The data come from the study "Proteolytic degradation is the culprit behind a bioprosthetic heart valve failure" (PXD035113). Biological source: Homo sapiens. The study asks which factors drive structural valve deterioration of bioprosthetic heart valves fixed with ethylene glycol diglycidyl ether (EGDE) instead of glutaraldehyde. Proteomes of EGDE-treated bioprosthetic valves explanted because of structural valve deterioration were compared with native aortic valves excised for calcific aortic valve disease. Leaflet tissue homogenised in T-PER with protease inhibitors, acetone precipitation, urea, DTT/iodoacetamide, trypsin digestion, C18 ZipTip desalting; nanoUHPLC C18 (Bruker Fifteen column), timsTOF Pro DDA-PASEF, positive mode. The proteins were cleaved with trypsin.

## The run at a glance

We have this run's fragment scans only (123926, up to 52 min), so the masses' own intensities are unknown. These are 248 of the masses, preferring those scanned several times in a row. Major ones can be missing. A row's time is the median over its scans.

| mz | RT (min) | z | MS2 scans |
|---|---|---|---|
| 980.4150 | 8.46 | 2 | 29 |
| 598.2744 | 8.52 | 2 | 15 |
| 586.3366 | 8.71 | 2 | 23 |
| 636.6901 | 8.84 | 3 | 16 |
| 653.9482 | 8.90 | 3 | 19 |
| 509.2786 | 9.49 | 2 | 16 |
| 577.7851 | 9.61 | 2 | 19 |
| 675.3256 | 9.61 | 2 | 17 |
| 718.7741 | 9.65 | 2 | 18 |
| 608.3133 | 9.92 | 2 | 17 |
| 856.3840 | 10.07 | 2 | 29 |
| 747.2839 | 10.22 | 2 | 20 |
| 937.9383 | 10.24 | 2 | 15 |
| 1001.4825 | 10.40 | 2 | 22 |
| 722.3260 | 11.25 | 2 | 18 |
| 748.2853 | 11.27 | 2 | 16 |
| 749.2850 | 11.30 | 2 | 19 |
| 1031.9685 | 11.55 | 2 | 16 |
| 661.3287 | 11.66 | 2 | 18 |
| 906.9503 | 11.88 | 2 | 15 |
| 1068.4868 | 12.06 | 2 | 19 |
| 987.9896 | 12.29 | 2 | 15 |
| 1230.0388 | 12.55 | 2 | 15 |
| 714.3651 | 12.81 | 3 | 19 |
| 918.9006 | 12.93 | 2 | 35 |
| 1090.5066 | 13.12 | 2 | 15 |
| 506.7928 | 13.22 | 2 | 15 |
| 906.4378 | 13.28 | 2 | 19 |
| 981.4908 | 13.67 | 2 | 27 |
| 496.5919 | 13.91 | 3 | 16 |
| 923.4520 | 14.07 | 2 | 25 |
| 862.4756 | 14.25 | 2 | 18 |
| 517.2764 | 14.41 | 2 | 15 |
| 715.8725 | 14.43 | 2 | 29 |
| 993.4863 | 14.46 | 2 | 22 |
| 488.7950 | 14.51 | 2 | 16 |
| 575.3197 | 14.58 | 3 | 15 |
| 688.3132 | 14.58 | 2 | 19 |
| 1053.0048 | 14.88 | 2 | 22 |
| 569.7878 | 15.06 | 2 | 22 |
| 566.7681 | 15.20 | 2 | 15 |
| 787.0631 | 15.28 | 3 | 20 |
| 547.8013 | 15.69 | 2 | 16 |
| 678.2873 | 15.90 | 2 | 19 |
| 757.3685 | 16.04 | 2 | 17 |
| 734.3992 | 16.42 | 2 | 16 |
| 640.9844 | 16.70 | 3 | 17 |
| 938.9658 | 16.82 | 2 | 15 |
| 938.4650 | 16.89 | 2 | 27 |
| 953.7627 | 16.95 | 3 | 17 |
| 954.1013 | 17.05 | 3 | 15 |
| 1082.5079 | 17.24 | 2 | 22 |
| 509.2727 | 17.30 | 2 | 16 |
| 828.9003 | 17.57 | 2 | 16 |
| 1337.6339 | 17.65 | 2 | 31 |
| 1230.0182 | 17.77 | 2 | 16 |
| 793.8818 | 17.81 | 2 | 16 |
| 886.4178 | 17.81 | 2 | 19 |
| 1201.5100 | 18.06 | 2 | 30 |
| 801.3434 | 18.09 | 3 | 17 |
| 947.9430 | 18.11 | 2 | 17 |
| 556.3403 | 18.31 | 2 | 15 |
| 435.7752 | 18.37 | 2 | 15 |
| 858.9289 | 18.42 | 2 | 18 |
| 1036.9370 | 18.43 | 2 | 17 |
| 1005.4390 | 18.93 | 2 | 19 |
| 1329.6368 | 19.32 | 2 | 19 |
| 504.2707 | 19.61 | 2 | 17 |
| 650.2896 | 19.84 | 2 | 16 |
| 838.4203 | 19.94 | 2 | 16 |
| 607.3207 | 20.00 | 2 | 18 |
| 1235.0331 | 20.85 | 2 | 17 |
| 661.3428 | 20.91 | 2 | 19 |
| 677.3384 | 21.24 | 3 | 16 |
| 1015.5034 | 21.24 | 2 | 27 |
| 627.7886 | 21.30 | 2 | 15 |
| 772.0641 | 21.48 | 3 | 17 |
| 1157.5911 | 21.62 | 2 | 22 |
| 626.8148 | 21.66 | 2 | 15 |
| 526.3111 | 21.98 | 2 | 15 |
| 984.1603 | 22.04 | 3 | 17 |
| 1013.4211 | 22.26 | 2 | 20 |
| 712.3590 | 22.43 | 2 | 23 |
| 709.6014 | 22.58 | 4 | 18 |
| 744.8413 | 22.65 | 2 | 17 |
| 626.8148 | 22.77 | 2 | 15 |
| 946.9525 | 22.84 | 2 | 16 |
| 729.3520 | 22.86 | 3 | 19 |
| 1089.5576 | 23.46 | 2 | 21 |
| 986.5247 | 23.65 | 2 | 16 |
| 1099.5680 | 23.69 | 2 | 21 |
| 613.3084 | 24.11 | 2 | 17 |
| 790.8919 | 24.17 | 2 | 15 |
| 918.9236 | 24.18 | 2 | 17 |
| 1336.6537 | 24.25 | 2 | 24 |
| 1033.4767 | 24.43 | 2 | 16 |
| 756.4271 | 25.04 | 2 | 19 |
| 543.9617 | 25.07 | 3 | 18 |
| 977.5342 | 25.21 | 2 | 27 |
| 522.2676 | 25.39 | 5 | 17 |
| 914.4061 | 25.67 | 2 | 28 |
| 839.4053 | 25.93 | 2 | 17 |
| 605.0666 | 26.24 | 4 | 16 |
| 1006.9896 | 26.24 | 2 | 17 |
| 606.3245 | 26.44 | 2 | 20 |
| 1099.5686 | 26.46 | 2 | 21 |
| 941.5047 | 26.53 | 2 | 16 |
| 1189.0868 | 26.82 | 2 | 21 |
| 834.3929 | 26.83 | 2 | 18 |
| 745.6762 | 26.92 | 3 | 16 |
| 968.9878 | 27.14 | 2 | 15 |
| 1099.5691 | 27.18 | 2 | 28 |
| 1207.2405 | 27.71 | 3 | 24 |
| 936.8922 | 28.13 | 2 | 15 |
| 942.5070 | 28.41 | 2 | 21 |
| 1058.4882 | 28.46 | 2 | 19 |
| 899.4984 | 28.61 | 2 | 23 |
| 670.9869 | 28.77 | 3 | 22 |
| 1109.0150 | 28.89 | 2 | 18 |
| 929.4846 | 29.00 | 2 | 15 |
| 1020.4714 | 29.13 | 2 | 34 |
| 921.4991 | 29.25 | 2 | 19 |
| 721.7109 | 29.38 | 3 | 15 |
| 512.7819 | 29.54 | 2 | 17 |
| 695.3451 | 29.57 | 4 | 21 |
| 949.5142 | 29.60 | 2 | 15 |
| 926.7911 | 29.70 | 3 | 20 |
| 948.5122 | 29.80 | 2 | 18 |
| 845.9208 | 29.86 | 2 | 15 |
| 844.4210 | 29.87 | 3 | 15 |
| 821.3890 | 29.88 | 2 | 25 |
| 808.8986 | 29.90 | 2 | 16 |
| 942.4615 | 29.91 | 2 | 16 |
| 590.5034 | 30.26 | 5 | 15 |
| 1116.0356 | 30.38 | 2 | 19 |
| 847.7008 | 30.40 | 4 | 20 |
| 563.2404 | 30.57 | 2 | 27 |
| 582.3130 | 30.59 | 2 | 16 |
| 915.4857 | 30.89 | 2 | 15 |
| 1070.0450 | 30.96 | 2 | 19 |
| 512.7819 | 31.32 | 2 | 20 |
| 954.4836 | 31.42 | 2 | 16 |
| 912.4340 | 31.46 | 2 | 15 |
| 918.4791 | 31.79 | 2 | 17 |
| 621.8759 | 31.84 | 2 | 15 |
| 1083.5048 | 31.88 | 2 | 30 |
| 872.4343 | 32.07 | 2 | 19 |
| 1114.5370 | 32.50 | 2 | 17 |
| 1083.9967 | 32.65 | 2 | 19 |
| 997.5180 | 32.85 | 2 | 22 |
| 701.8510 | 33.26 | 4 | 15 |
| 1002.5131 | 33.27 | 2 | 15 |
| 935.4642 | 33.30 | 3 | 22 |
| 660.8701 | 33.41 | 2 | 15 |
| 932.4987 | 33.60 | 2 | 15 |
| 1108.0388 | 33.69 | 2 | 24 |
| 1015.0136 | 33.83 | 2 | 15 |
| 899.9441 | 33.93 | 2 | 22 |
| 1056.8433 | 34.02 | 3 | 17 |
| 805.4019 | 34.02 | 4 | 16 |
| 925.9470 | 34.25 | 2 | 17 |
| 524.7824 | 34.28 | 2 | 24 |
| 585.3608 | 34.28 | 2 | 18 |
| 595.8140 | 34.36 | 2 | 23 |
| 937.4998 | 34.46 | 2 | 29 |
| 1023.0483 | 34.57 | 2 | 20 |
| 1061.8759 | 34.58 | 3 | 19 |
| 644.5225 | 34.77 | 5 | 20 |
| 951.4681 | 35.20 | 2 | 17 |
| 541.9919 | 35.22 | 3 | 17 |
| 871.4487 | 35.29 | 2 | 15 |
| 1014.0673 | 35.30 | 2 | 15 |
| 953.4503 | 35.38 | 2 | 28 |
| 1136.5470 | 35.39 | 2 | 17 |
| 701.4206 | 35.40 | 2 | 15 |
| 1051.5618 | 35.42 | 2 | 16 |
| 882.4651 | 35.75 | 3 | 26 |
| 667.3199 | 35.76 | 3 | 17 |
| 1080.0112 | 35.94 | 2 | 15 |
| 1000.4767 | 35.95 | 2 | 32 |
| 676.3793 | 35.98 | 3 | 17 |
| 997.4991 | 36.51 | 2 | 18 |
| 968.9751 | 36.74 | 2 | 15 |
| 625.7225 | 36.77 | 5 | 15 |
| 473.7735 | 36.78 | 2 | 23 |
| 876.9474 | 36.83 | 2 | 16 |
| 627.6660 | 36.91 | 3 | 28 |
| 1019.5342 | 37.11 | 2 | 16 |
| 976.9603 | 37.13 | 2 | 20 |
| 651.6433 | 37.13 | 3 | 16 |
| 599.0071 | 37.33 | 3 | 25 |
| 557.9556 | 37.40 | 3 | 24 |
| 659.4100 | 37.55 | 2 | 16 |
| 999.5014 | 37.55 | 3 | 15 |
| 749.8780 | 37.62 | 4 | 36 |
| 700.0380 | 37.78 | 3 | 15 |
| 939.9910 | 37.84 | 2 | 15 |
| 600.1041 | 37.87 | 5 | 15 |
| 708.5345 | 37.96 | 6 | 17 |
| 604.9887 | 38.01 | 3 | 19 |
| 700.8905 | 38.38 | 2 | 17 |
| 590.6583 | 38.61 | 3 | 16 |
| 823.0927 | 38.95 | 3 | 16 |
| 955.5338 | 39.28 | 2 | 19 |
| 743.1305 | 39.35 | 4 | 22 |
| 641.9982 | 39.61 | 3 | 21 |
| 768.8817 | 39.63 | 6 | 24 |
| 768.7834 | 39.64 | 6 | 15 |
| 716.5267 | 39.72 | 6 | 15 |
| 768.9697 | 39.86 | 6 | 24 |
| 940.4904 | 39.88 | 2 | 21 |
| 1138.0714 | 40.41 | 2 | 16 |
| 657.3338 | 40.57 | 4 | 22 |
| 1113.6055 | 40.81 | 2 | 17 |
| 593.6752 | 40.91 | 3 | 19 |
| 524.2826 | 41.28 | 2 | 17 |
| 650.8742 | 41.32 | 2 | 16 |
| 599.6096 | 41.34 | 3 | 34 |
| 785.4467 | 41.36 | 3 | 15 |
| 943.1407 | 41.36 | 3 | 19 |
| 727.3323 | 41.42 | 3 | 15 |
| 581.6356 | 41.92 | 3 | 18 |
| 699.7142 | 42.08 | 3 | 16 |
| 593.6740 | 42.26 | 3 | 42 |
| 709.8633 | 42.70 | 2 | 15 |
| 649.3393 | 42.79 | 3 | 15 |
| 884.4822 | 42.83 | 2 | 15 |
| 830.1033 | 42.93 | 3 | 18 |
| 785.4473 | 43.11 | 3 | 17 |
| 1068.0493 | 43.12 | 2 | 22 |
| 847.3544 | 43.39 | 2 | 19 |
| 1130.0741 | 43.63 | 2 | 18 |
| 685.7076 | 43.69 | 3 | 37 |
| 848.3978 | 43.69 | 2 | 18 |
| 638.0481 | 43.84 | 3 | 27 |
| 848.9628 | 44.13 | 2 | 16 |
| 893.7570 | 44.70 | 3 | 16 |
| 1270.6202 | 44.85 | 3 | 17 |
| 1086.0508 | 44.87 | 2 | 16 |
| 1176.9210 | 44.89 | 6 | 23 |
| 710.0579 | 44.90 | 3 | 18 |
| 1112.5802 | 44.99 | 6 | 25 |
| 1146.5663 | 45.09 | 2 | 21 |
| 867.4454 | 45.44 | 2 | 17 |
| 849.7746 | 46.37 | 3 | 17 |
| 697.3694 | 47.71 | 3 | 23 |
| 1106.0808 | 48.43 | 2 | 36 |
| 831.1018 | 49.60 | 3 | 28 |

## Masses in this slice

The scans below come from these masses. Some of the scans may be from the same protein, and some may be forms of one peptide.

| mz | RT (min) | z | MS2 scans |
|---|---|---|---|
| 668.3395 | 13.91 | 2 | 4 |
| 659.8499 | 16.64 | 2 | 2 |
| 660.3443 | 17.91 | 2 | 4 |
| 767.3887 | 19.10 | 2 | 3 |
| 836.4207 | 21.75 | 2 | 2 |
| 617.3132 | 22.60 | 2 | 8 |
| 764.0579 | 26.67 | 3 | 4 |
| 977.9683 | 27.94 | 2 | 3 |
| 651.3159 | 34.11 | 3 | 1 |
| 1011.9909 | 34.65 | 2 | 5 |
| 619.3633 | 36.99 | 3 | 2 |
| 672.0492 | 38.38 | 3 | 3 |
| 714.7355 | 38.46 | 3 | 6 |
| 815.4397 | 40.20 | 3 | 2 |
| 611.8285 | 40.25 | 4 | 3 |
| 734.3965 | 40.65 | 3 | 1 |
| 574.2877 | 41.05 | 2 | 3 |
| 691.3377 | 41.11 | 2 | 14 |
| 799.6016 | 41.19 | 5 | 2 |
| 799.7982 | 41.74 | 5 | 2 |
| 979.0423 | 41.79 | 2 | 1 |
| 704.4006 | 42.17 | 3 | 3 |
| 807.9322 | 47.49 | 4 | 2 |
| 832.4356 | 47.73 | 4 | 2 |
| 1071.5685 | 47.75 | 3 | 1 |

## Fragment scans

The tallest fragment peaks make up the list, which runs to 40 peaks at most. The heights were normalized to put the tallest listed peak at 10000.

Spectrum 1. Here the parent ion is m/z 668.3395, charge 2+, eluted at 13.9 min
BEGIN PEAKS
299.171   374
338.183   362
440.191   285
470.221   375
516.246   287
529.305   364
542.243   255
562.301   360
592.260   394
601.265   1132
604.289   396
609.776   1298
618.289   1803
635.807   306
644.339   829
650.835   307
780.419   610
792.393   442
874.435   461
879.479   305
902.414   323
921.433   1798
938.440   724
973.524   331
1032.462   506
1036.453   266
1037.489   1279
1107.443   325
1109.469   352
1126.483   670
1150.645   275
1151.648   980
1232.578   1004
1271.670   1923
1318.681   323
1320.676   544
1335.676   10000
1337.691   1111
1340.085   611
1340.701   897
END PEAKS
Explained peaks: 529.305 = y4, 644.339 = y5 +N(deam), 938.440 = y7 +FM(ox), 1037.489 = y8 +V, 299.171 = b3 +GQI, 874.435 = y7-64, 1335.676 = p
Hits:
  GQIVFM(ox)N(deam)REPK (confidence 35%)
  none of these (confidence 65%)

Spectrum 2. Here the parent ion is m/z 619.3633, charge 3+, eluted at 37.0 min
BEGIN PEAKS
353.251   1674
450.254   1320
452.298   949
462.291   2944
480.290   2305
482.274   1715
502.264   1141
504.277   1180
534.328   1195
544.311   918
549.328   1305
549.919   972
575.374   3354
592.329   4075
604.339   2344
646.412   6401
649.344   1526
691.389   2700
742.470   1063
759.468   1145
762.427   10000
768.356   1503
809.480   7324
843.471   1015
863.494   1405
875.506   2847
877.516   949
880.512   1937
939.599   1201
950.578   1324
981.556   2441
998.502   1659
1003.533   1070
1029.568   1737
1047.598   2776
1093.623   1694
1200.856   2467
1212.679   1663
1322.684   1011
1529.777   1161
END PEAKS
Explained peaks: 462.291 = y4, 575.374 = y5 +L, 646.412 = y6 +A, 809.480 = y7 +Y, 880.512 = y8 +A, 981.556 = y9 +T, 843.471 = y17(2+), 691.389 = b8, 762.427 = b9 +A, 875.506 = b10 +I, 1047.598 = b12 +TA, 863.494 = y8-17, 482.274 = y9-18(2+), 1029.568 = b12-18
Hits:
  GLLGAHAAAITAYALTLTK (confidence 90%)

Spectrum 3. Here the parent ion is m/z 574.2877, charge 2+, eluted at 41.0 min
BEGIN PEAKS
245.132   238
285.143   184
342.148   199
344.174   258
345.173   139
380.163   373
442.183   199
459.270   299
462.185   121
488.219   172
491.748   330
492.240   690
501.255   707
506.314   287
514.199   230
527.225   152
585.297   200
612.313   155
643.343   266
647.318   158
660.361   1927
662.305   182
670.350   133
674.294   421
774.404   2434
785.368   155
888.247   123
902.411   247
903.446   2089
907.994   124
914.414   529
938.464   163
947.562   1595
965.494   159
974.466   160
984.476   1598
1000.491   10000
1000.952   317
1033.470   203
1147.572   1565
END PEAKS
Explained peaks: 660.361 = y4, 774.404 = y5 +N, 903.446 = y6 +E, 1000.491 = y7 +P, 245.132 = b2 +FP, 488.219 = b4 +EN, 674.294 = b5 +W, 344.174 = y2-17, 643.343 = y4-17, 491.748 = y7-18(2+), 492.240 = y7-17(2+), 1147.572 = p, 527.225 = internal PENW
Hits:
  FPENWLWR (confidence 99%)

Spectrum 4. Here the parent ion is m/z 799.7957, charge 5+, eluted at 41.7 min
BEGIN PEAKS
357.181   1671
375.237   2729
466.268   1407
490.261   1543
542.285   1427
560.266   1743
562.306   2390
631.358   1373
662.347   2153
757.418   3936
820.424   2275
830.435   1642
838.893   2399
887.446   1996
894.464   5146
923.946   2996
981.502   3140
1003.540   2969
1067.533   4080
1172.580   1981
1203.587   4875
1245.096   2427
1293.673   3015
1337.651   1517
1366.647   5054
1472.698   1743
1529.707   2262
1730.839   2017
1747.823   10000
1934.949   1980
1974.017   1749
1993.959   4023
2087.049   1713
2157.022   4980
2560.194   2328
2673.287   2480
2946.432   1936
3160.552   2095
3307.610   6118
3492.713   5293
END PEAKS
Explained peaks: 375.237 = y3 +SLR, 490.261 = y4 +N(deam), 757.418 = y7 +PVA, 894.464 = y8 +H, 1203.587 = y11 +HGD, 1366.647 = y12 +Y, 1529.707 = y13 +Y, 838.893 = y14(2+) +F, 1747.823 = y15 +A, 923.946 = y16(2+) +V, 1993.959 = y17 +F, 2157.022 = y18 +Y, 2946.432 = y25, 3160.552 = y27 +VD, 3307.610 = y28 +F, 662.347 = b12(2+)
Hits:
  TLTSVSVFVDHHLAPSFYFVAFYYHGDHPVAN(deam)SLR (confidence 90%)

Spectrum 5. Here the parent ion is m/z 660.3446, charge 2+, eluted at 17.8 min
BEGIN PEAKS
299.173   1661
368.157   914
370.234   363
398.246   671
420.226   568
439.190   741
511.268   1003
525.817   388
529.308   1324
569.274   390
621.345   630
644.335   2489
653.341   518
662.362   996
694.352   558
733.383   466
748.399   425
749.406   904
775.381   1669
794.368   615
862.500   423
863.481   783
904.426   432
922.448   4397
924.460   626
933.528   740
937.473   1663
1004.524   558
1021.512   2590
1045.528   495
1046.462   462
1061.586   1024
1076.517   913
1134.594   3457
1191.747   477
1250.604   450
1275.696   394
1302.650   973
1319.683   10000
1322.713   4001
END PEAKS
Explained peaks: 529.308 = y4, 644.335 = y5 +N(deam), 775.381 = y6 +M, 922.448 = y7 +F, 1021.512 = y8 +V, 511.268 = y8(2+), 1134.594 = y9 +I, 299.173 = b3 +GQI, 398.246 = b4 +V, 1076.517 = b9, 904.426 = y7-18, 1319.683 = p
Hits:
  GQIVFMN(deam)REPK (confidence 99%)

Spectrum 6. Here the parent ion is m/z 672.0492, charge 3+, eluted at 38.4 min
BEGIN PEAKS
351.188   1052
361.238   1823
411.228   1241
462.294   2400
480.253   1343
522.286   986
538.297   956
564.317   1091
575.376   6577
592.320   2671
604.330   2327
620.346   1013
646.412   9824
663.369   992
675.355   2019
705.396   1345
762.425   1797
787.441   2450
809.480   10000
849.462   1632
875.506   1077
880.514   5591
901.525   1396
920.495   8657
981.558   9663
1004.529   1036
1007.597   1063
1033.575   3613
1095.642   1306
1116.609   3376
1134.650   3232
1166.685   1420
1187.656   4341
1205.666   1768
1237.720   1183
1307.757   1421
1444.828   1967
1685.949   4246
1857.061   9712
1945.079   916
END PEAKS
Compared with scan 2, this peptide measures about 158.06 Da heavier. Shared peaks include scan 2's y4, y5, y6, y7, y8 and y9. Shifted by that mass: that scan's b8 to 849.462 (b10 here), b9 to 920.495 (b11 here), b10 to 1033.575 (b12 here), b12 to 1205.666 (b14 here).
Explained peaks: 361.238 = y3 +LTK, 462.294 = y4 +T, 575.376 = y5 +L, 646.412 = y6 +A, 809.480 = y7 +Y, 880.514 = y8 +A, 981.558 = y9 +T, 1307.757 = y13, 1444.828 = y14 +H, 1685.949 = y17 +LGA, 849.462 = b10, 920.495 = b11 +A, 1033.575 = b12 +I, 1205.666 = b14 +TA, 1116.609 = b13-18, 1187.656 = b14-18
Hits:
  SAGLLGAHAAAITAYALTLTK (confidence 99%)

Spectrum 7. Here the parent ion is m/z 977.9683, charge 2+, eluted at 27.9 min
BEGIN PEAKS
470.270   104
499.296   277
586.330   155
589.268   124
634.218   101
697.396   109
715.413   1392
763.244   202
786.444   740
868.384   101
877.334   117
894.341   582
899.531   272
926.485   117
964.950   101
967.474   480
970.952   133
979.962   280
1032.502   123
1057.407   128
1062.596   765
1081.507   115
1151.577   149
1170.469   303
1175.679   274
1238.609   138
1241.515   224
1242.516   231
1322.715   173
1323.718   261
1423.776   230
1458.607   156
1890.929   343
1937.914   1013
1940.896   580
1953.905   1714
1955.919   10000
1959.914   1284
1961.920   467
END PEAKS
Explained peaks: 715.413 = y7, 786.444 = y8 +A, 899.531 = y9 +L, 1062.596 = y10 +Y, 1175.679 = y11 +I, 1322.715 = y12 +M(ox), 499.296 = y5-18, 697.396 = y7-18, 763.244 = b7-17, 1323.718 = y12 13C
Hits:
  GC(cam)GEQTM(ox)IYLAPTLAASR (confidence 90%)

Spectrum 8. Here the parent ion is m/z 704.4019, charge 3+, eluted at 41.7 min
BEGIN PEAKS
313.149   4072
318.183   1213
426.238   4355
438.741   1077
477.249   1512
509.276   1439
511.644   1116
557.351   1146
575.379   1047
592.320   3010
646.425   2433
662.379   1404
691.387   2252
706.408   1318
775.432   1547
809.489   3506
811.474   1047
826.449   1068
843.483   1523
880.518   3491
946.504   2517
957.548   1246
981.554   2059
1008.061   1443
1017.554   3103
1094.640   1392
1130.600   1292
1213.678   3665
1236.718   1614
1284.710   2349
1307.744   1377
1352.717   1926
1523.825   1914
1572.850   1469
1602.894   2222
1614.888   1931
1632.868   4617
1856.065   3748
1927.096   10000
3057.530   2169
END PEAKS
Against scan 6, the neutral mass is about 97.06 Da heavier. Recurring here: scan 6's y5, y6, y7, y8, y9 and y13. Moved by the same mass: that scan's b10 to 946.504 (b11 here), b11 to 1017.554 (b12 here).
Explained peaks: 575.379 = y5, 646.425 = y6 +A, 809.489 = y7 +Y, 880.518 = y8 +A, 981.554 = y9 +T, 1094.640 = y10 +I, 1236.718 = y12 +AA, 1307.744 = y13 +A, 1572.850 = y16 +GAH, 843.483 = y17(2+) +L, 1856.065 = y19 +GL, 1927.096 = y20 +A, 313.149 = b4, 426.238 = b5 +L, 946.504 = b11, 1017.554 = b12 +A, 509.276 = b12(2+), 1213.678 = b14-18, 1284.710 = b15-18
Hits:
  (+26)-ASAGLLGAHAAAITAYALTLTK (confidence 85%)
  none of these (confidence 15%)

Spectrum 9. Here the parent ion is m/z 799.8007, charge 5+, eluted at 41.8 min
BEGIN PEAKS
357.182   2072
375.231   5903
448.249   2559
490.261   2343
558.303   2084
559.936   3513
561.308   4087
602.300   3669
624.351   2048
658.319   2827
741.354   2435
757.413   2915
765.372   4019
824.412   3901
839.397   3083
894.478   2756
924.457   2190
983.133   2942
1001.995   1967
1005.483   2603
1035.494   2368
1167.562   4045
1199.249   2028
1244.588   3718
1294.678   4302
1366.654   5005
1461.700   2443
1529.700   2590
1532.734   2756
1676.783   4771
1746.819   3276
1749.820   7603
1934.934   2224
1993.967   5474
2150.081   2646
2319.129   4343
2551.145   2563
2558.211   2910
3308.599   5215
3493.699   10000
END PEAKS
Same precursor as scan 4 and at about the same time. Shared peaks include scan 4's y3, y4, y7, y8, y12, y13 and y17.
Explained peaks: 375.231 = y3 +SLR, 490.261 = y4 +N(deam), 561.308 = y5 +A, 757.413 = y7 +PV, 894.478 = y8 +H, 602.300 = y11(2+) +HGD, 1366.654 = y12 +Y, 1529.700 = y13 +Y, 765.372 = y13(2+), 1676.783 = y14 +F, 1993.967 = y17 +FVA, 1244.588 = y21(2+), 3493.699 = y30
Hits:
  TLTSVSVFVDHHLAPSFYFVAFYYHGDHPVAN(deam)SLR (confidence 90%)

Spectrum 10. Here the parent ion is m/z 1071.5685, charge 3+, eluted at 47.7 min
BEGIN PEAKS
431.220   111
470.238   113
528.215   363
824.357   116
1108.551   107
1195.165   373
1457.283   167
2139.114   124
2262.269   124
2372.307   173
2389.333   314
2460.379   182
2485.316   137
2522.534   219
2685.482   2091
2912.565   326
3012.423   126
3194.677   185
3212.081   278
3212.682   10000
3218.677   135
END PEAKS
Explained peaks: 470.238 = y4, 2389.333 = y21, 1195.165 = y21(2+), 2460.379 = y22 +A, 2685.482 = y24 +PQ, 1457.283 = y26(2+) +PM, 528.215 = b5, 824.357 = b8 +PQA, 2372.307 = y21-17, 3212.682 = p
Hits:
  PSDPMPQAPALWIETTAYALLHLLLHEGK (confidence 60%)
  none of these (confidence 40%)

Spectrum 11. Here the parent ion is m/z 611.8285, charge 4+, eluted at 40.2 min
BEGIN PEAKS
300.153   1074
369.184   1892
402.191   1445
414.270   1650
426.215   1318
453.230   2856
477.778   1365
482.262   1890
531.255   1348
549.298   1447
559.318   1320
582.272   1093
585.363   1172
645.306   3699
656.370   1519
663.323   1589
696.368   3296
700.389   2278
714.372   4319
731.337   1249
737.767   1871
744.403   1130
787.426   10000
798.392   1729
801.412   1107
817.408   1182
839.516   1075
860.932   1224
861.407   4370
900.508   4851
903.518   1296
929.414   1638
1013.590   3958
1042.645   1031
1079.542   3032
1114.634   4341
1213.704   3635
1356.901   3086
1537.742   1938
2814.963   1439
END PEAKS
Explained peaks: 700.389 = y6, 787.426 = y7 +S, 900.508 = y8 +L, 1013.590 = y9 +L, 1114.634 = y10 +T, 1213.704 = y11 +V, 714.372 = b8, 861.407 = b9 +M(ox), 549.298 = y10-17(2+), 696.368 = b8-18, 300.153 = internal IAD
Hits:
  N(deam)GKVGLSGM(ox)AIADVTLLSGFHALR (confidence 60%)
  none of these (confidence 40%)

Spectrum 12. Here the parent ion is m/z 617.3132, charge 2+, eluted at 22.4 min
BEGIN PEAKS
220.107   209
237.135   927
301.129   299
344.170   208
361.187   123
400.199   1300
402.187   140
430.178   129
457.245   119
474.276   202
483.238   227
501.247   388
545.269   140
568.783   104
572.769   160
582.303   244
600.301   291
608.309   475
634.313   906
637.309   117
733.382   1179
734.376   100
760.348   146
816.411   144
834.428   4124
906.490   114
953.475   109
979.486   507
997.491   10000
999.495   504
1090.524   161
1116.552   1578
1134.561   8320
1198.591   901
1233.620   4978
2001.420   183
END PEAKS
Explained peaks: 474.276 = y3 +IWR, 634.313 = y4 +C(cam), 733.382 = y5 +V, 834.428 = y6 +T, 997.491 = y7 +Y, 1134.561 = y8 +H, 237.135 = b2 +VH, 400.199 = b3 +Y, 501.247 = b4 +T, 760.348 = b6 +VC(cam), 344.170 = y2-17, 816.411 = y6-18, 979.486 = y7-18, 1116.552 = y8-18, 483.238 = b4-18, 582.303 = b5-18, 608.309 = p-18(2+), 1233.620 = p, 301.129 = internal HY
Hits:
  VHYTVC(cam)IWR (confidence 99%)

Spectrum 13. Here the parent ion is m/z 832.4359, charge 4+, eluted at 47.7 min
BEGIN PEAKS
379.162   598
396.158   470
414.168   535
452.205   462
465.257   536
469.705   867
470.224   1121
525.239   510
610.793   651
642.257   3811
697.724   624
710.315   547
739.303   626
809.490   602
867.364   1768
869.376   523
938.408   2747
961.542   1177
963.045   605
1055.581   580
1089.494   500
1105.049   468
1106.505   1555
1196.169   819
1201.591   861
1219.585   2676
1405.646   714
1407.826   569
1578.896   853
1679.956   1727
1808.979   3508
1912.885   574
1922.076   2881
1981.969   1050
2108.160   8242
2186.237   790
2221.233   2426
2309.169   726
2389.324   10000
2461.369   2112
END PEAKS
Explained peaks: 809.490 = y7, 1578.896 = y14, 1679.956 = y15 +T, 1808.979 = y16 +E, 1922.076 = y17 +I, 961.542 = y17(2+), 2108.160 = y18 +W, 2221.233 = y19 +L, 2389.324 = y21 +PA, 414.168 = b4, 642.257 = b6 +PM, 739.303 = b7 +P, 867.364 = b8 +Q, 938.408 = b9 +A, 1106.505 = b11 +PA, 1219.585 = b12 +L, 1405.646 = b13 +W, 465.257 = y8-17(2+), 396.158 = b4-18, 1201.591 = b12-18
Hits:
  NPSDPMPQAPALWIETTAYALLHLLLHEGK (confidence 85%)
  none of these (confidence 15%)

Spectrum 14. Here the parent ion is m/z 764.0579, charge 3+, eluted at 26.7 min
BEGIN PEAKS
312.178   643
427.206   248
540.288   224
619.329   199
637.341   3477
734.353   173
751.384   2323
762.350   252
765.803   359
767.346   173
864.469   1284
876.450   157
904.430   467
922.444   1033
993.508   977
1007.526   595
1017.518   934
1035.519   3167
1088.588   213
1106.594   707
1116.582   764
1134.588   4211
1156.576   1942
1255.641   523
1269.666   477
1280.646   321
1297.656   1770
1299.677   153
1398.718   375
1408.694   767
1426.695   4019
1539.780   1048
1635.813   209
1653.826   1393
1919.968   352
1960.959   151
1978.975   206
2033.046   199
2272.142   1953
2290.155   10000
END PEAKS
Explained peaks: 312.178 = y2 +HR, 427.206 = y3 +D, 540.288 = y4 +L, 637.341 = y5 +P, 751.384 = y6 +N, 864.469 = y7 +L, 993.508 = y8 +E, 1156.576 = y9 +Y, 1255.641 = y10 +V, 1919.968 = y15, 2033.046 = y16 +I, 922.444 = b8, 1035.519 = b9 +L, 1134.588 = b10 +V, 1297.656 = b11 +Y, 1426.695 = b12 +E, 1539.780 = b13 +L, 1653.826 = b14 +N, 1978.975 = b17 +PLD, 619.329 = y5-18, 734.353 = y6-17, 904.430 = b8-18, 1017.518 = b9-18, 1116.582 = b10-18, 1408.694 = b12-18, 1635.813 = b14-18, 1960.959 = b17-18, 1007.526 = a9, 1106.594 = a10, 1269.666 = a11, 2290.155 = p
Hits:
  EGAIHREELVYELNPLDHR (confidence 99%)

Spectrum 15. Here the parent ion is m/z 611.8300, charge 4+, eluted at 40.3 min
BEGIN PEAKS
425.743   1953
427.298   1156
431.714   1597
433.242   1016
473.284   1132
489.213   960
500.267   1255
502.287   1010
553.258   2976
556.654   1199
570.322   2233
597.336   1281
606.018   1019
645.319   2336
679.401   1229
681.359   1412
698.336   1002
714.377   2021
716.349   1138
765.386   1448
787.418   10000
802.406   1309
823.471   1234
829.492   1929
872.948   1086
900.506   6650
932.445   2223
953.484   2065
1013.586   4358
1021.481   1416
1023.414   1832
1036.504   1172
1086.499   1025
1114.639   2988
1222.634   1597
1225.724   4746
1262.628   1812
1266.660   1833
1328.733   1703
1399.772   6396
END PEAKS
Explained peaks: 787.418 = y7, 900.506 = y8 +L, 1013.586 = y9 +L, 1114.639 = y10 +T, 1328.733 = y12 +DV, 1399.772 = y13 +A, 570.322 = b6, 714.377 = b8 +SG, 932.445 = b10 +M(ox)A, 716.349 = b15(2+), 872.948 = b18(2+) +LLS, 1266.660 = b14-64
Hits:
  N(deam)GKVGLSGM(ox)AIADVTLLSGFHALR (confidence 75%)
  none of these (confidence 25%)

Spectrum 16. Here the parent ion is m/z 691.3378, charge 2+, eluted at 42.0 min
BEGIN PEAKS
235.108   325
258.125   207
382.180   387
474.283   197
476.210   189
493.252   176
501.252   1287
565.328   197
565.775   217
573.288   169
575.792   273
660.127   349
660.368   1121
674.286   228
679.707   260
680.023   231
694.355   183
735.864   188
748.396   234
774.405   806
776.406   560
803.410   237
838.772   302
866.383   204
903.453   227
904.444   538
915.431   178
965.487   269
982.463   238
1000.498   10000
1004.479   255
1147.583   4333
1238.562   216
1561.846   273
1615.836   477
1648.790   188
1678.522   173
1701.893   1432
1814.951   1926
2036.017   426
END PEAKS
Against scan 3, the neutral mass is about 234.10 Da heavier. Shared peaks include that scan's y4, y5, y6 and y7.
Explained peaks: 474.283 = y3 +LWR, 660.368 = y4 +W, 774.405 = y5 +N, 903.453 = y6 +E, 1000.498 = y7 +P, 1147.583 = y8 +F, 235.108 = b2 +SF, 382.180 = b3 +F, 565.775 = y8-17(2+)
Hits:
  SFFPENWLWR (confidence 99%)

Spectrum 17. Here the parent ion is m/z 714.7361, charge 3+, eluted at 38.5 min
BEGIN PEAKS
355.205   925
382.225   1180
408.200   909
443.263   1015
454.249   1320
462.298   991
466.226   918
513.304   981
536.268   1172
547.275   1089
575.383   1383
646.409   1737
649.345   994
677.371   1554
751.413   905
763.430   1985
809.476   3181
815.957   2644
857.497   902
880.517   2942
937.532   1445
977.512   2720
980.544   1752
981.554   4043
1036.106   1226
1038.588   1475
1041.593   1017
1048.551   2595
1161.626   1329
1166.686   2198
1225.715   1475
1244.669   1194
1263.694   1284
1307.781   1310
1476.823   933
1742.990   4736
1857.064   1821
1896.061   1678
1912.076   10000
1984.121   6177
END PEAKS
Against scan 8, this peptide measures about 31.00 Da heavier. The peaks in common include that scan's y5, y7, y8 and y9. Shifted by that mass: that scan's b11 to 977.512, b12 to 1048.551.
Explained peaks: 462.298 = y4, 575.383 = y5 +L, 646.409 = y6 +A, 809.476 = y7 +Y, 880.517 = y8 +A, 981.554 = y9 +T, 1307.781 = y13, 751.413 = y14(2+) +H(cam), 1742.990 = y17 +LGA, 1984.121 = y20 +AGL, 513.304 = b6, 977.512 = b11, 1048.551 = b12 +A, 1161.626 = b13 +I, 1896.061 = y19-17, 1244.669 = b14-18, 408.200 = internal AH(cam)AA
Hits:
  ASAGLLGAH(cam)AAAITAYALTLTK (confidence 85%)
  none of these (confidence 15%)

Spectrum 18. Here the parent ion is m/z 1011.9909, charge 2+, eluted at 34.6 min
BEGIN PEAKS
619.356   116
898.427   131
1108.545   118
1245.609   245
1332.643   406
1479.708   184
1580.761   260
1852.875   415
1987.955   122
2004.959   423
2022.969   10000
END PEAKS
Explained peaks: 619.356 = y5, 1108.545 = y8 +YYY, 1245.609 = y9 +H, 1332.643 = y10 +S, 1479.708 = y11 +F, 1580.761 = y12 +T, 898.427 = y15(2+) +SGA, 1852.875 = y16 +G, 2022.969 = p
Hits:
  AVGSGATFSHYYYMILSR (confidence 90%)

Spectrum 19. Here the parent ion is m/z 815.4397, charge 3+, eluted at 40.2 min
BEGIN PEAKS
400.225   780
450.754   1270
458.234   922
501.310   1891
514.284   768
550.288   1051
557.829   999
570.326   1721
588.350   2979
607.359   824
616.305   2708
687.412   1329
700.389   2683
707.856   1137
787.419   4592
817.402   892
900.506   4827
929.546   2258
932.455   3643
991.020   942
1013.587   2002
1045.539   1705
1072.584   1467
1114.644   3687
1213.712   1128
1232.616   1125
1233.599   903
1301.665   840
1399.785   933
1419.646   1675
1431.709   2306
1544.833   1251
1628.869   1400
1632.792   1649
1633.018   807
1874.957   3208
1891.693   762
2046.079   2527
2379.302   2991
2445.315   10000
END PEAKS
Explained peaks: 700.389 = y6, 787.419 = y7 +S, 900.506 = y8 +L, 450.754 = y8(2+), 1013.587 = y9 +L, 1114.644 = y10 +T, 557.829 = y10(2+), 1213.712 = y11 +V, 607.359 = y11(2+), 1399.785 = y13 +AD, 1874.957 = y18, 1072.584 = y21(2+) +VGL, 400.225 = b4, 570.326 = b6 +GL, 932.455 = b10, 1045.539 = b11 +I, 616.305 = b13(2+) +AD, 1431.709 = b15 +VT, 707.856 = b15-17(2+)
Hits:
  N(deam)GKVGLSGM(ox)AIADVTLLSGFHALR (confidence 90%)

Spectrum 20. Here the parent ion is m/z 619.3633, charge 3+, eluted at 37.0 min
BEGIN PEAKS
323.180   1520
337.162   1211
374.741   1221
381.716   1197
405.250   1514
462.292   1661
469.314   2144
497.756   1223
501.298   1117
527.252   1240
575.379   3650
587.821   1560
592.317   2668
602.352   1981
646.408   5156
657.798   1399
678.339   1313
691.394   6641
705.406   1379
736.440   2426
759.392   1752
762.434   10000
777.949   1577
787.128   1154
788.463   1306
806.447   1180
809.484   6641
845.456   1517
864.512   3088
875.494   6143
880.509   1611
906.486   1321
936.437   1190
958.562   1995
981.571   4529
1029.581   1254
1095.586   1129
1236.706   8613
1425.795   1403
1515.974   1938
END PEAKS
The same precursor as scan 2 and at about the same time. The peaks in common include scan 2's b9, b10, y4, y5, y6, y7, y8 and y9.
Explained peaks: 462.292 = y4, 575.379 = y5 +L, 646.408 = y6 +A, 809.484 = y7 +Y, 405.250 = y7(2+), 880.509 = y8 +A, 981.571 = y9 +T, 1236.706 = y12 +AAI, 691.394 = b8, 762.434 = b9 +A, 381.716 = b9(2+), 875.494 = b10 +I, 777.949 = y16-18(2+), 602.352 = b7-18, 958.562 = b11-18, 1029.581 = b12-18, 337.162 = internal GAHA
Hits:
  GLLGAHAAAITAYALTLTK (confidence 90%)

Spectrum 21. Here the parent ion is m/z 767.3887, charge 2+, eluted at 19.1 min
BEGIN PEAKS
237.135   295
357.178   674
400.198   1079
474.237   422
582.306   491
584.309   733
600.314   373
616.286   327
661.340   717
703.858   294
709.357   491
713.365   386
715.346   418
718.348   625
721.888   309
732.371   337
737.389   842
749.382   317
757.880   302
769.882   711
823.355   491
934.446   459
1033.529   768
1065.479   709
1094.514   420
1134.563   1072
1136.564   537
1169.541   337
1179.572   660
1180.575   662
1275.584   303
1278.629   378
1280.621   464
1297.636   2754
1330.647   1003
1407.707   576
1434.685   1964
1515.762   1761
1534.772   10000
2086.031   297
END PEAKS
Compared with scan 12, the neutral mass is about 300.15 Da heavier. The peaks in common include that scan's b2 and b3. Shifted by that mass: scan 12's y4 to 934.446 (y7 here), y5 to 1033.529 (y8 here), y6 to 1134.563 (y9 here), y7 to 1297.636 (y10 here), y8 to 1434.685 (y11 here).
Explained peaks: 661.340 = y5, 934.446 = y7 +C(cam)I, 1033.529 = y8 +V, 1134.563 = y9 +T, 1297.636 = y10 +Y, 1434.685 = y11 +H, 237.135 = b2 +VH, 400.198 = b3 +Y, 600.314 = b5 +TV, 1330.647 = b10, 1280.621 = y10-17, 582.306 = b5-18, 474.237 = internal TVC(cam)I
Hits:
  VHYTVC(cam)IWRN(deam)GK (confidence 90%)

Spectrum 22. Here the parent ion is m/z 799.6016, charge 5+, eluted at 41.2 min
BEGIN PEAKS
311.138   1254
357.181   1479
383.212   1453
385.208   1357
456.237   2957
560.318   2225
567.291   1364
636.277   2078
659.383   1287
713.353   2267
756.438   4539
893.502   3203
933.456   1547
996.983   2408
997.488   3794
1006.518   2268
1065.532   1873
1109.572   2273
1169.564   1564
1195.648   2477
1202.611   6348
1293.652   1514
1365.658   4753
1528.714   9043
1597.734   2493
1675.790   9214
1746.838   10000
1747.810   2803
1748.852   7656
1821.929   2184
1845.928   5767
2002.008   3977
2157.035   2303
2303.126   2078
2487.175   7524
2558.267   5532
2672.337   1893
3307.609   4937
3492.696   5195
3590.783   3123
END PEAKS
Compared with scan 4, this peptide measures about 0.97 Da lighter. Moved by the same mass: that scan's y7 to 756.438, y8 to 893.502, y11 to 1202.611, y12 to 1365.658, y13 to 1528.714.
Explained peaks: 560.318 = y5, 659.383 = y6 +V, 756.438 = y7 +P, 893.502 = y8 +H, 1065.532 = y10 +GD, 1202.611 = y11 +H, 1365.658 = y12 +Y, 1528.714 = y13 +Y, 1675.790 = y14 +F, 1746.838 = y15 +A, 1845.928 = y16 +V, 996.983 = y17(2+) +F, 2303.126 = y19 +FY, 2487.175 = y21 +PS, 2558.267 = y22 +A, 3492.696 = y30, 2002.008 = b18, 385.208 = b4-18, 311.138 = internal FY, 997.488 = y17(2+) 13C
Hits:
  TLTSVSVFVDHHLAPSFYFVAFYYHGDHPVANSLR (confidence 90%)

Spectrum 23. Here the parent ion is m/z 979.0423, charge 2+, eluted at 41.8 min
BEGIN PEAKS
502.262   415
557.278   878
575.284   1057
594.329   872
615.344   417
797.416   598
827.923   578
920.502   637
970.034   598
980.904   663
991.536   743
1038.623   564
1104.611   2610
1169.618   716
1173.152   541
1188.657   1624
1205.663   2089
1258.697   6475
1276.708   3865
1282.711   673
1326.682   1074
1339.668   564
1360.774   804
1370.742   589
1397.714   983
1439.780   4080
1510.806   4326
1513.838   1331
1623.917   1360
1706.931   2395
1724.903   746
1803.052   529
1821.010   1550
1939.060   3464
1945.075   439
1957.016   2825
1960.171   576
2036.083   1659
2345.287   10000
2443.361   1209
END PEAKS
Explained peaks: 920.502 = b11, 991.536 = b12 +A, 1104.611 = b13 +I, 1205.663 = b14 +T, 1276.708 = b15 +A, 1439.780 = b16 +Y, 1510.806 = b17 +A, 1623.917 = b18 +L, 1724.903 = b19 +T, 594.329 = b14-18(2+), 1258.697 = b15-18, 1706.931 = b19-18, 970.034 = p-18(2+)
Hits:
  ASAGLLGAHAAAITAYALTLT (confidence 90%)

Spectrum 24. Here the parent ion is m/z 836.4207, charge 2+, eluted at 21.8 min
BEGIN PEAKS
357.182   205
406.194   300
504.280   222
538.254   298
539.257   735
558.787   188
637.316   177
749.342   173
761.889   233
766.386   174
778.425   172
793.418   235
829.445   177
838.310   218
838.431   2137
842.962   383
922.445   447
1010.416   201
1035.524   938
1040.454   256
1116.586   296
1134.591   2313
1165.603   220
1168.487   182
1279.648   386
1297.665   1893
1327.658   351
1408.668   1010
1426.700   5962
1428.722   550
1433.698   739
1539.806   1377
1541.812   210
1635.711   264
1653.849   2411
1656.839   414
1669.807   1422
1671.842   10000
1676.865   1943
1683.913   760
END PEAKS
Compared with scan 14, the neutral mass is about 618.33 Da lighter. Recurring here: scan 14's b8, b9, b10, b11, b12 and b13. Moved by the same mass: that scan's y9 to 538.254 (y4 here), y10 to 637.316 (y5 here).
Explained peaks: 538.254 = y4, 637.316 = y5 +V, 922.445 = b8, 1035.524 = b9 +L, 1134.591 = b10 +V, 1297.665 = b11 +Y, 1426.700 = b12 +E, 1539.806 = b13 +L, 357.182 = y3-18, 1116.586 = b10-18, 558.787 = b10-18(2+), 1279.648 = b11-18, 1408.668 = b12-18, 761.889 = b13-17(2+), 1671.842 = p
Hits:
  EGAIHREELVYELN (confidence 90%)

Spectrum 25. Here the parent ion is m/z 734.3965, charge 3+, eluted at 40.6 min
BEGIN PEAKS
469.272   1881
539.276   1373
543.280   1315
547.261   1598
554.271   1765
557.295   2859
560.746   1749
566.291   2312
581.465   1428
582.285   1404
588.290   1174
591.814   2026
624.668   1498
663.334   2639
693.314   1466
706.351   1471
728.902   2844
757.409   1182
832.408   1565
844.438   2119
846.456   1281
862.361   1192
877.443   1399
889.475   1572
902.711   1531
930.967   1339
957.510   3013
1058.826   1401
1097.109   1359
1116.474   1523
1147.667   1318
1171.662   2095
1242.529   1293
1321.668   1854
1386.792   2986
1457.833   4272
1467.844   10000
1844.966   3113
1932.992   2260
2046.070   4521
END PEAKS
Explained peaks: 757.409 = y6, 844.438 = y7 +S, 957.510 = y8 +L, 1171.662 = y10 +TL, 728.902 = y13(2+) +ADV, 1844.966 = y17
Hits:
  VGLSGM(ox)AIADVTLLSGFH(cam)ALR (confidence 35%)
  none of these (confidence 65%)

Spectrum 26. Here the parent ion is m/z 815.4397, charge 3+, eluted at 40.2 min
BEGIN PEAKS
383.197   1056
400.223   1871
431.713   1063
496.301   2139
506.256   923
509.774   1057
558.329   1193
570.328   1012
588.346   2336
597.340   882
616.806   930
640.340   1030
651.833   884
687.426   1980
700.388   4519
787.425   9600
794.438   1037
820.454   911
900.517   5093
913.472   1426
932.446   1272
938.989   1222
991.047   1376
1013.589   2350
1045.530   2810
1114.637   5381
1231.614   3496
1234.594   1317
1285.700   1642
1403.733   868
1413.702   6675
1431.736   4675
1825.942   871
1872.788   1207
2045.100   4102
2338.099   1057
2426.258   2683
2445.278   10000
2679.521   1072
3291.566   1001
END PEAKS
The same precursor as scan 19 and at about the same time. Shared peaks include scan 19's b10, b11, b15, y6, y7, y8, y9 and y10.
Explained peaks: 496.301 = y4, 700.388 = y6 +GF, 787.425 = y7 +S, 900.517 = y8 +L, 1013.589 = y9 +L, 1114.637 = y10 +T, 2045.100 = y20, 400.223 = b4, 570.328 = b6 +GL, 932.446 = b10, 1045.530 = b11 +I, 1231.614 = b13 +AD, 1431.736 = b15 +VT, 383.197 = b4-17, 640.340 = b7-17, 1413.702 = b15-18, 820.454 = b17-18(2+), 1403.733 = a15
Hits:
  N(deam)GKVGLSGM(ox)AIADVTLLSGFHALR (confidence 85%)
  none of these (confidence 15%)

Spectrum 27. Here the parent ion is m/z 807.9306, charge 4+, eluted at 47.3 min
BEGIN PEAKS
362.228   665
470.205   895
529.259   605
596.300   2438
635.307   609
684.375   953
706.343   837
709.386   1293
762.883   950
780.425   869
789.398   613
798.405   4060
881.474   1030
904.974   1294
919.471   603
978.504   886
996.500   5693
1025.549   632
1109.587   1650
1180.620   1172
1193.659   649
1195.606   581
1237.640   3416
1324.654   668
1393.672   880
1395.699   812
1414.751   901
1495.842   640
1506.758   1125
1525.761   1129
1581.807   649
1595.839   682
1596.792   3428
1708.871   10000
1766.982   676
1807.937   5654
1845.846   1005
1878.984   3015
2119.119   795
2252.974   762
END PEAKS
Explained peaks: 596.300 = y6, 709.386 = y7 +L, 780.425 = y8 +A, 881.474 = y9 +T, 996.500 = y10 +D, 1109.587 = y11 +L, 1180.620 = y12 +A, 1237.640 = y13 +G, 1324.654 = b12, 706.343 = b13(2+) +S, 762.883 = b14(2+) +L, 798.405 = b15(2+) +A, 1708.871 = b16 +L, 1807.937 = b17 +V, 1878.984 = b18 +A, 978.504 = y10-18, 1393.672 = b13-18, 1506.758 = b14-18, 789.398 = b15-18(2+)
Hits:
  N(deam)GESVKLHLETDSLALVALGALDTALYAAGSK (confidence 70%)
  none of these (confidence 30%)

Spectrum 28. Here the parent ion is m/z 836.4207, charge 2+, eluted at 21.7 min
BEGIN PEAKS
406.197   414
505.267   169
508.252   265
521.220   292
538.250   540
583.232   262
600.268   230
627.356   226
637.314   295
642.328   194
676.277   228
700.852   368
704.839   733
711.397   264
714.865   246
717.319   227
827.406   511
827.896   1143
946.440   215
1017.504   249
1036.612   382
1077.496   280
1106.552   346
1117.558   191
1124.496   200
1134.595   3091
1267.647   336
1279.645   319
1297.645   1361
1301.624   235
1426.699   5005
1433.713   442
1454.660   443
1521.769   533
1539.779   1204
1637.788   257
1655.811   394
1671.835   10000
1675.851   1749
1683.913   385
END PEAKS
The same precursor as scan 24 and at about the same time. The peaks in common include that scan's b10, b11, b12, b13, y4 and y5.
Explained peaks: 538.250 = y4, 637.314 = y5 +V, 1301.624 = y10, 508.252 = b5, 1134.595 = b10, 1297.645 = b11 +Y, 1426.699 = b12 +E, 1539.779 = b13 +L, 521.220 = y4-17, 642.328 = y10-18(2+), 1017.504 = b9-18, 1117.558 = b10-17, 1279.645 = b11-18, 704.839 = b12-18(2+), 1521.769 = b13-18, 827.406 = p-18(2+), 827.896 = p-17(2+), 1671.835 = p, 406.197 = internal YEL, 505.267 = internal ELVY
Hits:
  EGAIHREELVYELN (confidence 99%)

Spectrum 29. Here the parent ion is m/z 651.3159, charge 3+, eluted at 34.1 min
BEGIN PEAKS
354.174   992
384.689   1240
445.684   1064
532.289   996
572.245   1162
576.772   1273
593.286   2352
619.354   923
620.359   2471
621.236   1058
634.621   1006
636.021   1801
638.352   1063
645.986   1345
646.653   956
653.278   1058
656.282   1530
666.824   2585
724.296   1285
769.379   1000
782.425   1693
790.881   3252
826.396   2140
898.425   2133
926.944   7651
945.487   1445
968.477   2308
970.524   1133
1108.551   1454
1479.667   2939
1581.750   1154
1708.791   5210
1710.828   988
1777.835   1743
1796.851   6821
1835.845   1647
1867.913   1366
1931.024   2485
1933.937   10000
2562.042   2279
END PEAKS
Relative to scan 18, this peptide measures about 71.04 Da lighter. Shared peaks include that scan's y5, y8 and y15(2+).
Explained peaks: 619.354 = y5, 782.425 = y6 +Y, 945.487 = y7 +Y, 1108.551 = y8 +Y, 666.824 = y10(2+) +SH, 790.881 = y12(2+) +TF, 826.396 = y13(2+) +A, 1708.791 = y14 +G, 898.425 = y15(2+) +S, 926.944 = y16(2+) +G, 1777.835 = b16, 1835.845 = y16-17, 354.174 = b5-18, 621.236 = internal YYYM
Hits:
  VGSGATFSHYYYMILSR (confidence 99%)

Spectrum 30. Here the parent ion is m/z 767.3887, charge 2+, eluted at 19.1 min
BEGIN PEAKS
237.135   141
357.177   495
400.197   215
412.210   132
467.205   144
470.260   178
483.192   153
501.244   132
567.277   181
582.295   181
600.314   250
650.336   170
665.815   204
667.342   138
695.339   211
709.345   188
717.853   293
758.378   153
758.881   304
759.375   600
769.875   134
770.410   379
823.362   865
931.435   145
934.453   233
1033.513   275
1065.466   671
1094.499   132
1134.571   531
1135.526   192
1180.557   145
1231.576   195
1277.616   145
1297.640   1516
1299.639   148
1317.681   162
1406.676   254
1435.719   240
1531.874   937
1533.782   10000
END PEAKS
The same precursor as scan 21 and at about the same time. The peaks in common include that scan's b2, b3, b5, y7, y8, y9 and y10.
Explained peaks: 934.453 = y7, 1033.513 = y8 +V, 1134.571 = y9 +T, 1297.640 = y10 +Y, 717.853 = y11(2+) +H, 237.135 = b2 +VH, 400.197 = b3 +Y, 501.244 = b4 +T, 600.314 = b5 +V, 665.815 = b10(2+), 709.345 = y11-17(2+), 582.295 = b5-18, 758.378 = p-18(2+), 758.881 = p-17(2+)
Hits:
  VHYTVC(cam)IWRN(deam)GK (confidence 90%)

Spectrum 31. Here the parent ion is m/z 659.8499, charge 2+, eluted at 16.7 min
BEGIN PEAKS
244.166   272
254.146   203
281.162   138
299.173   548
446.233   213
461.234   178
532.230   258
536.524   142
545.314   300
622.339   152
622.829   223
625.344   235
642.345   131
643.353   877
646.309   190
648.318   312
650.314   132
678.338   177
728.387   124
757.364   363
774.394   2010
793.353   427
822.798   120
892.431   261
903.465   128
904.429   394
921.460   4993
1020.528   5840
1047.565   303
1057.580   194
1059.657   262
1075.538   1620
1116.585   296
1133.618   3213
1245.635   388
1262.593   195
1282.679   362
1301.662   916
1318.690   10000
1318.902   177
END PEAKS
Compared with scan 5, the neutral mass is about 0.99 Da lighter. The peaks in common include scan 5's b3. Shifted by that mass: that scan's b9 to 1075.538, y5 to 643.353, y6 to 774.394, y7 to 921.460, y8 to 1020.528.
Explained peaks: 244.166 = y2 +PK, 643.353 = y5 +NRE, 774.394 = y6 +M, 921.460 = y7 +F, 461.234 = y7(2+), 1020.528 = y8 +V, 1133.618 = y9 +I, 299.173 = b3 +GQI, 545.314 = b5 +VF, 1075.538 = b9, 625.344 = y5-18, 757.364 = y6-17, 903.465 = y7-18, 904.429 = y7-17, 1116.585 = y9-17, 622.339 = y10-18(2+), 622.829 = y10-17(2+), 281.162 = b3-18, 1318.690 = p
Hits:
  GQIVFMNREPK (confidence 99%)

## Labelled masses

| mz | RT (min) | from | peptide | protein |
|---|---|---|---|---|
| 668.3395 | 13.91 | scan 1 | GQIVFM(ox)N(deam)REPK (only a guess) | C4B (or a close relative), if the peptide is right |
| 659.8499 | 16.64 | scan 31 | GQIVFMNREPK | C4B (or a close relative) |
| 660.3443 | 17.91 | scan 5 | GQIVFMN(deam)REPK | C4B (or a close relative) |
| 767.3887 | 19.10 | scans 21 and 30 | VHYTVC(cam)IWRN(deam)GK | C4B (or a close relative) |
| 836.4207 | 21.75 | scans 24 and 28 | EGAIHREELVYELN | C4B (or a close relative) |
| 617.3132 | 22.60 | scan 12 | VHYTVC(cam)IWR | C4B (or a close relative) |
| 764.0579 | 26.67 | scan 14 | EGAIHREELVYELNPLDHR | C4B (or a close relative) |
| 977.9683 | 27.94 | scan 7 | GC(cam)GEQTM(ox)IYLAPTLAASR | C4B (or a close relative) |
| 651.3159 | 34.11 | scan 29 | VGSGATFSHYYYMILSR | C4B (or a close relative) |
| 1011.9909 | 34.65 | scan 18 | AVGSGATFSHYYYMILSR | C4B (or a close relative) |
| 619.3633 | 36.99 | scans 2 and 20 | GLLGAHAAAITAYALTLTK | C4B (or a close relative) |
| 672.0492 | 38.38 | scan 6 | SAGLLGAHAAAITAYALTLTK | C4B (or a close relative) |
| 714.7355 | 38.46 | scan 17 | ASAGLLGAH(cam)AAAITAYALTLTK | C4B (or a close relative) |
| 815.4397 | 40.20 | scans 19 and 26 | N(deam)GKVGLSGM(ox)AIADVTLLSGFHALR | C4B (or a close relative) |
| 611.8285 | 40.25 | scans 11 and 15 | N(deam)GKVGLSGM(ox)AIADVTLLSGFHALR (uncertain) | C4B (or a close relative), if the peptide is right |
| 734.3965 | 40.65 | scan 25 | VGLSGM(ox)AIADVTLLSGFH(cam)ALR (only a guess) | C4B (or a close relative), if the peptide is right |
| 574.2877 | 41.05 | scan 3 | FPENWLWR | C4B (or a close relative) |
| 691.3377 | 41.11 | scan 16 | SFFPENWLWR | C4B (or a close relative) |
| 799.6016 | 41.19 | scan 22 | TLTSVSVFVDHHLAPSFYFVAFYYHGDHPVANSLR | C4B (or a close relative) |
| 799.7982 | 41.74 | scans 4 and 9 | TLTSVSVFVDHHLAPSFYFVAFYYHGDHPVAN(deam)SLR | C4B (or a close relative) |
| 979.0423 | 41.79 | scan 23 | ASAGLLGAHAAAITAYALTLT | C4B (or a close relative) |
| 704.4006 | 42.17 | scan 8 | (+26)-ASAGLLGAHAAAITAYALTLTK | C4B (or a close relative) |
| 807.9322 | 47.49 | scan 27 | N(deam)GESVKLHLETDSLALVALGALDTALYAAGSK (uncertain) | C4B (or a close relative), if the peptide is right |
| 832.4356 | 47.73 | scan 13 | NPSDPMPQAPALWIETTAYALLHLLLHEGK | C4B (or a close relative) |
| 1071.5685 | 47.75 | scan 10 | PSDPMPQAPALWIETTAYALLHLLLHEGK (uncertain) | C4B (or a close relative), if the peptide is right |

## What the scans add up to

- Scans 2, 3, 4, 5, 6, 7, 8, 9, 12, 13, 14, 16, 17, 18, 19, 20, 21, 22, 23, 24, 26, 28, 29, 30 and 31: 17 peptides of Complement C4-B (C4B, P0C0L5). These scans cover residues 495-523, 525-559, 776-785, 936-954, 1009-1026, 1183-1204, 1249-1278 and 1466-1498 of its 1744 residues. Each could also come from a close relative. Scans 1, 10, 11, 15, 25 and 27 may belong here too.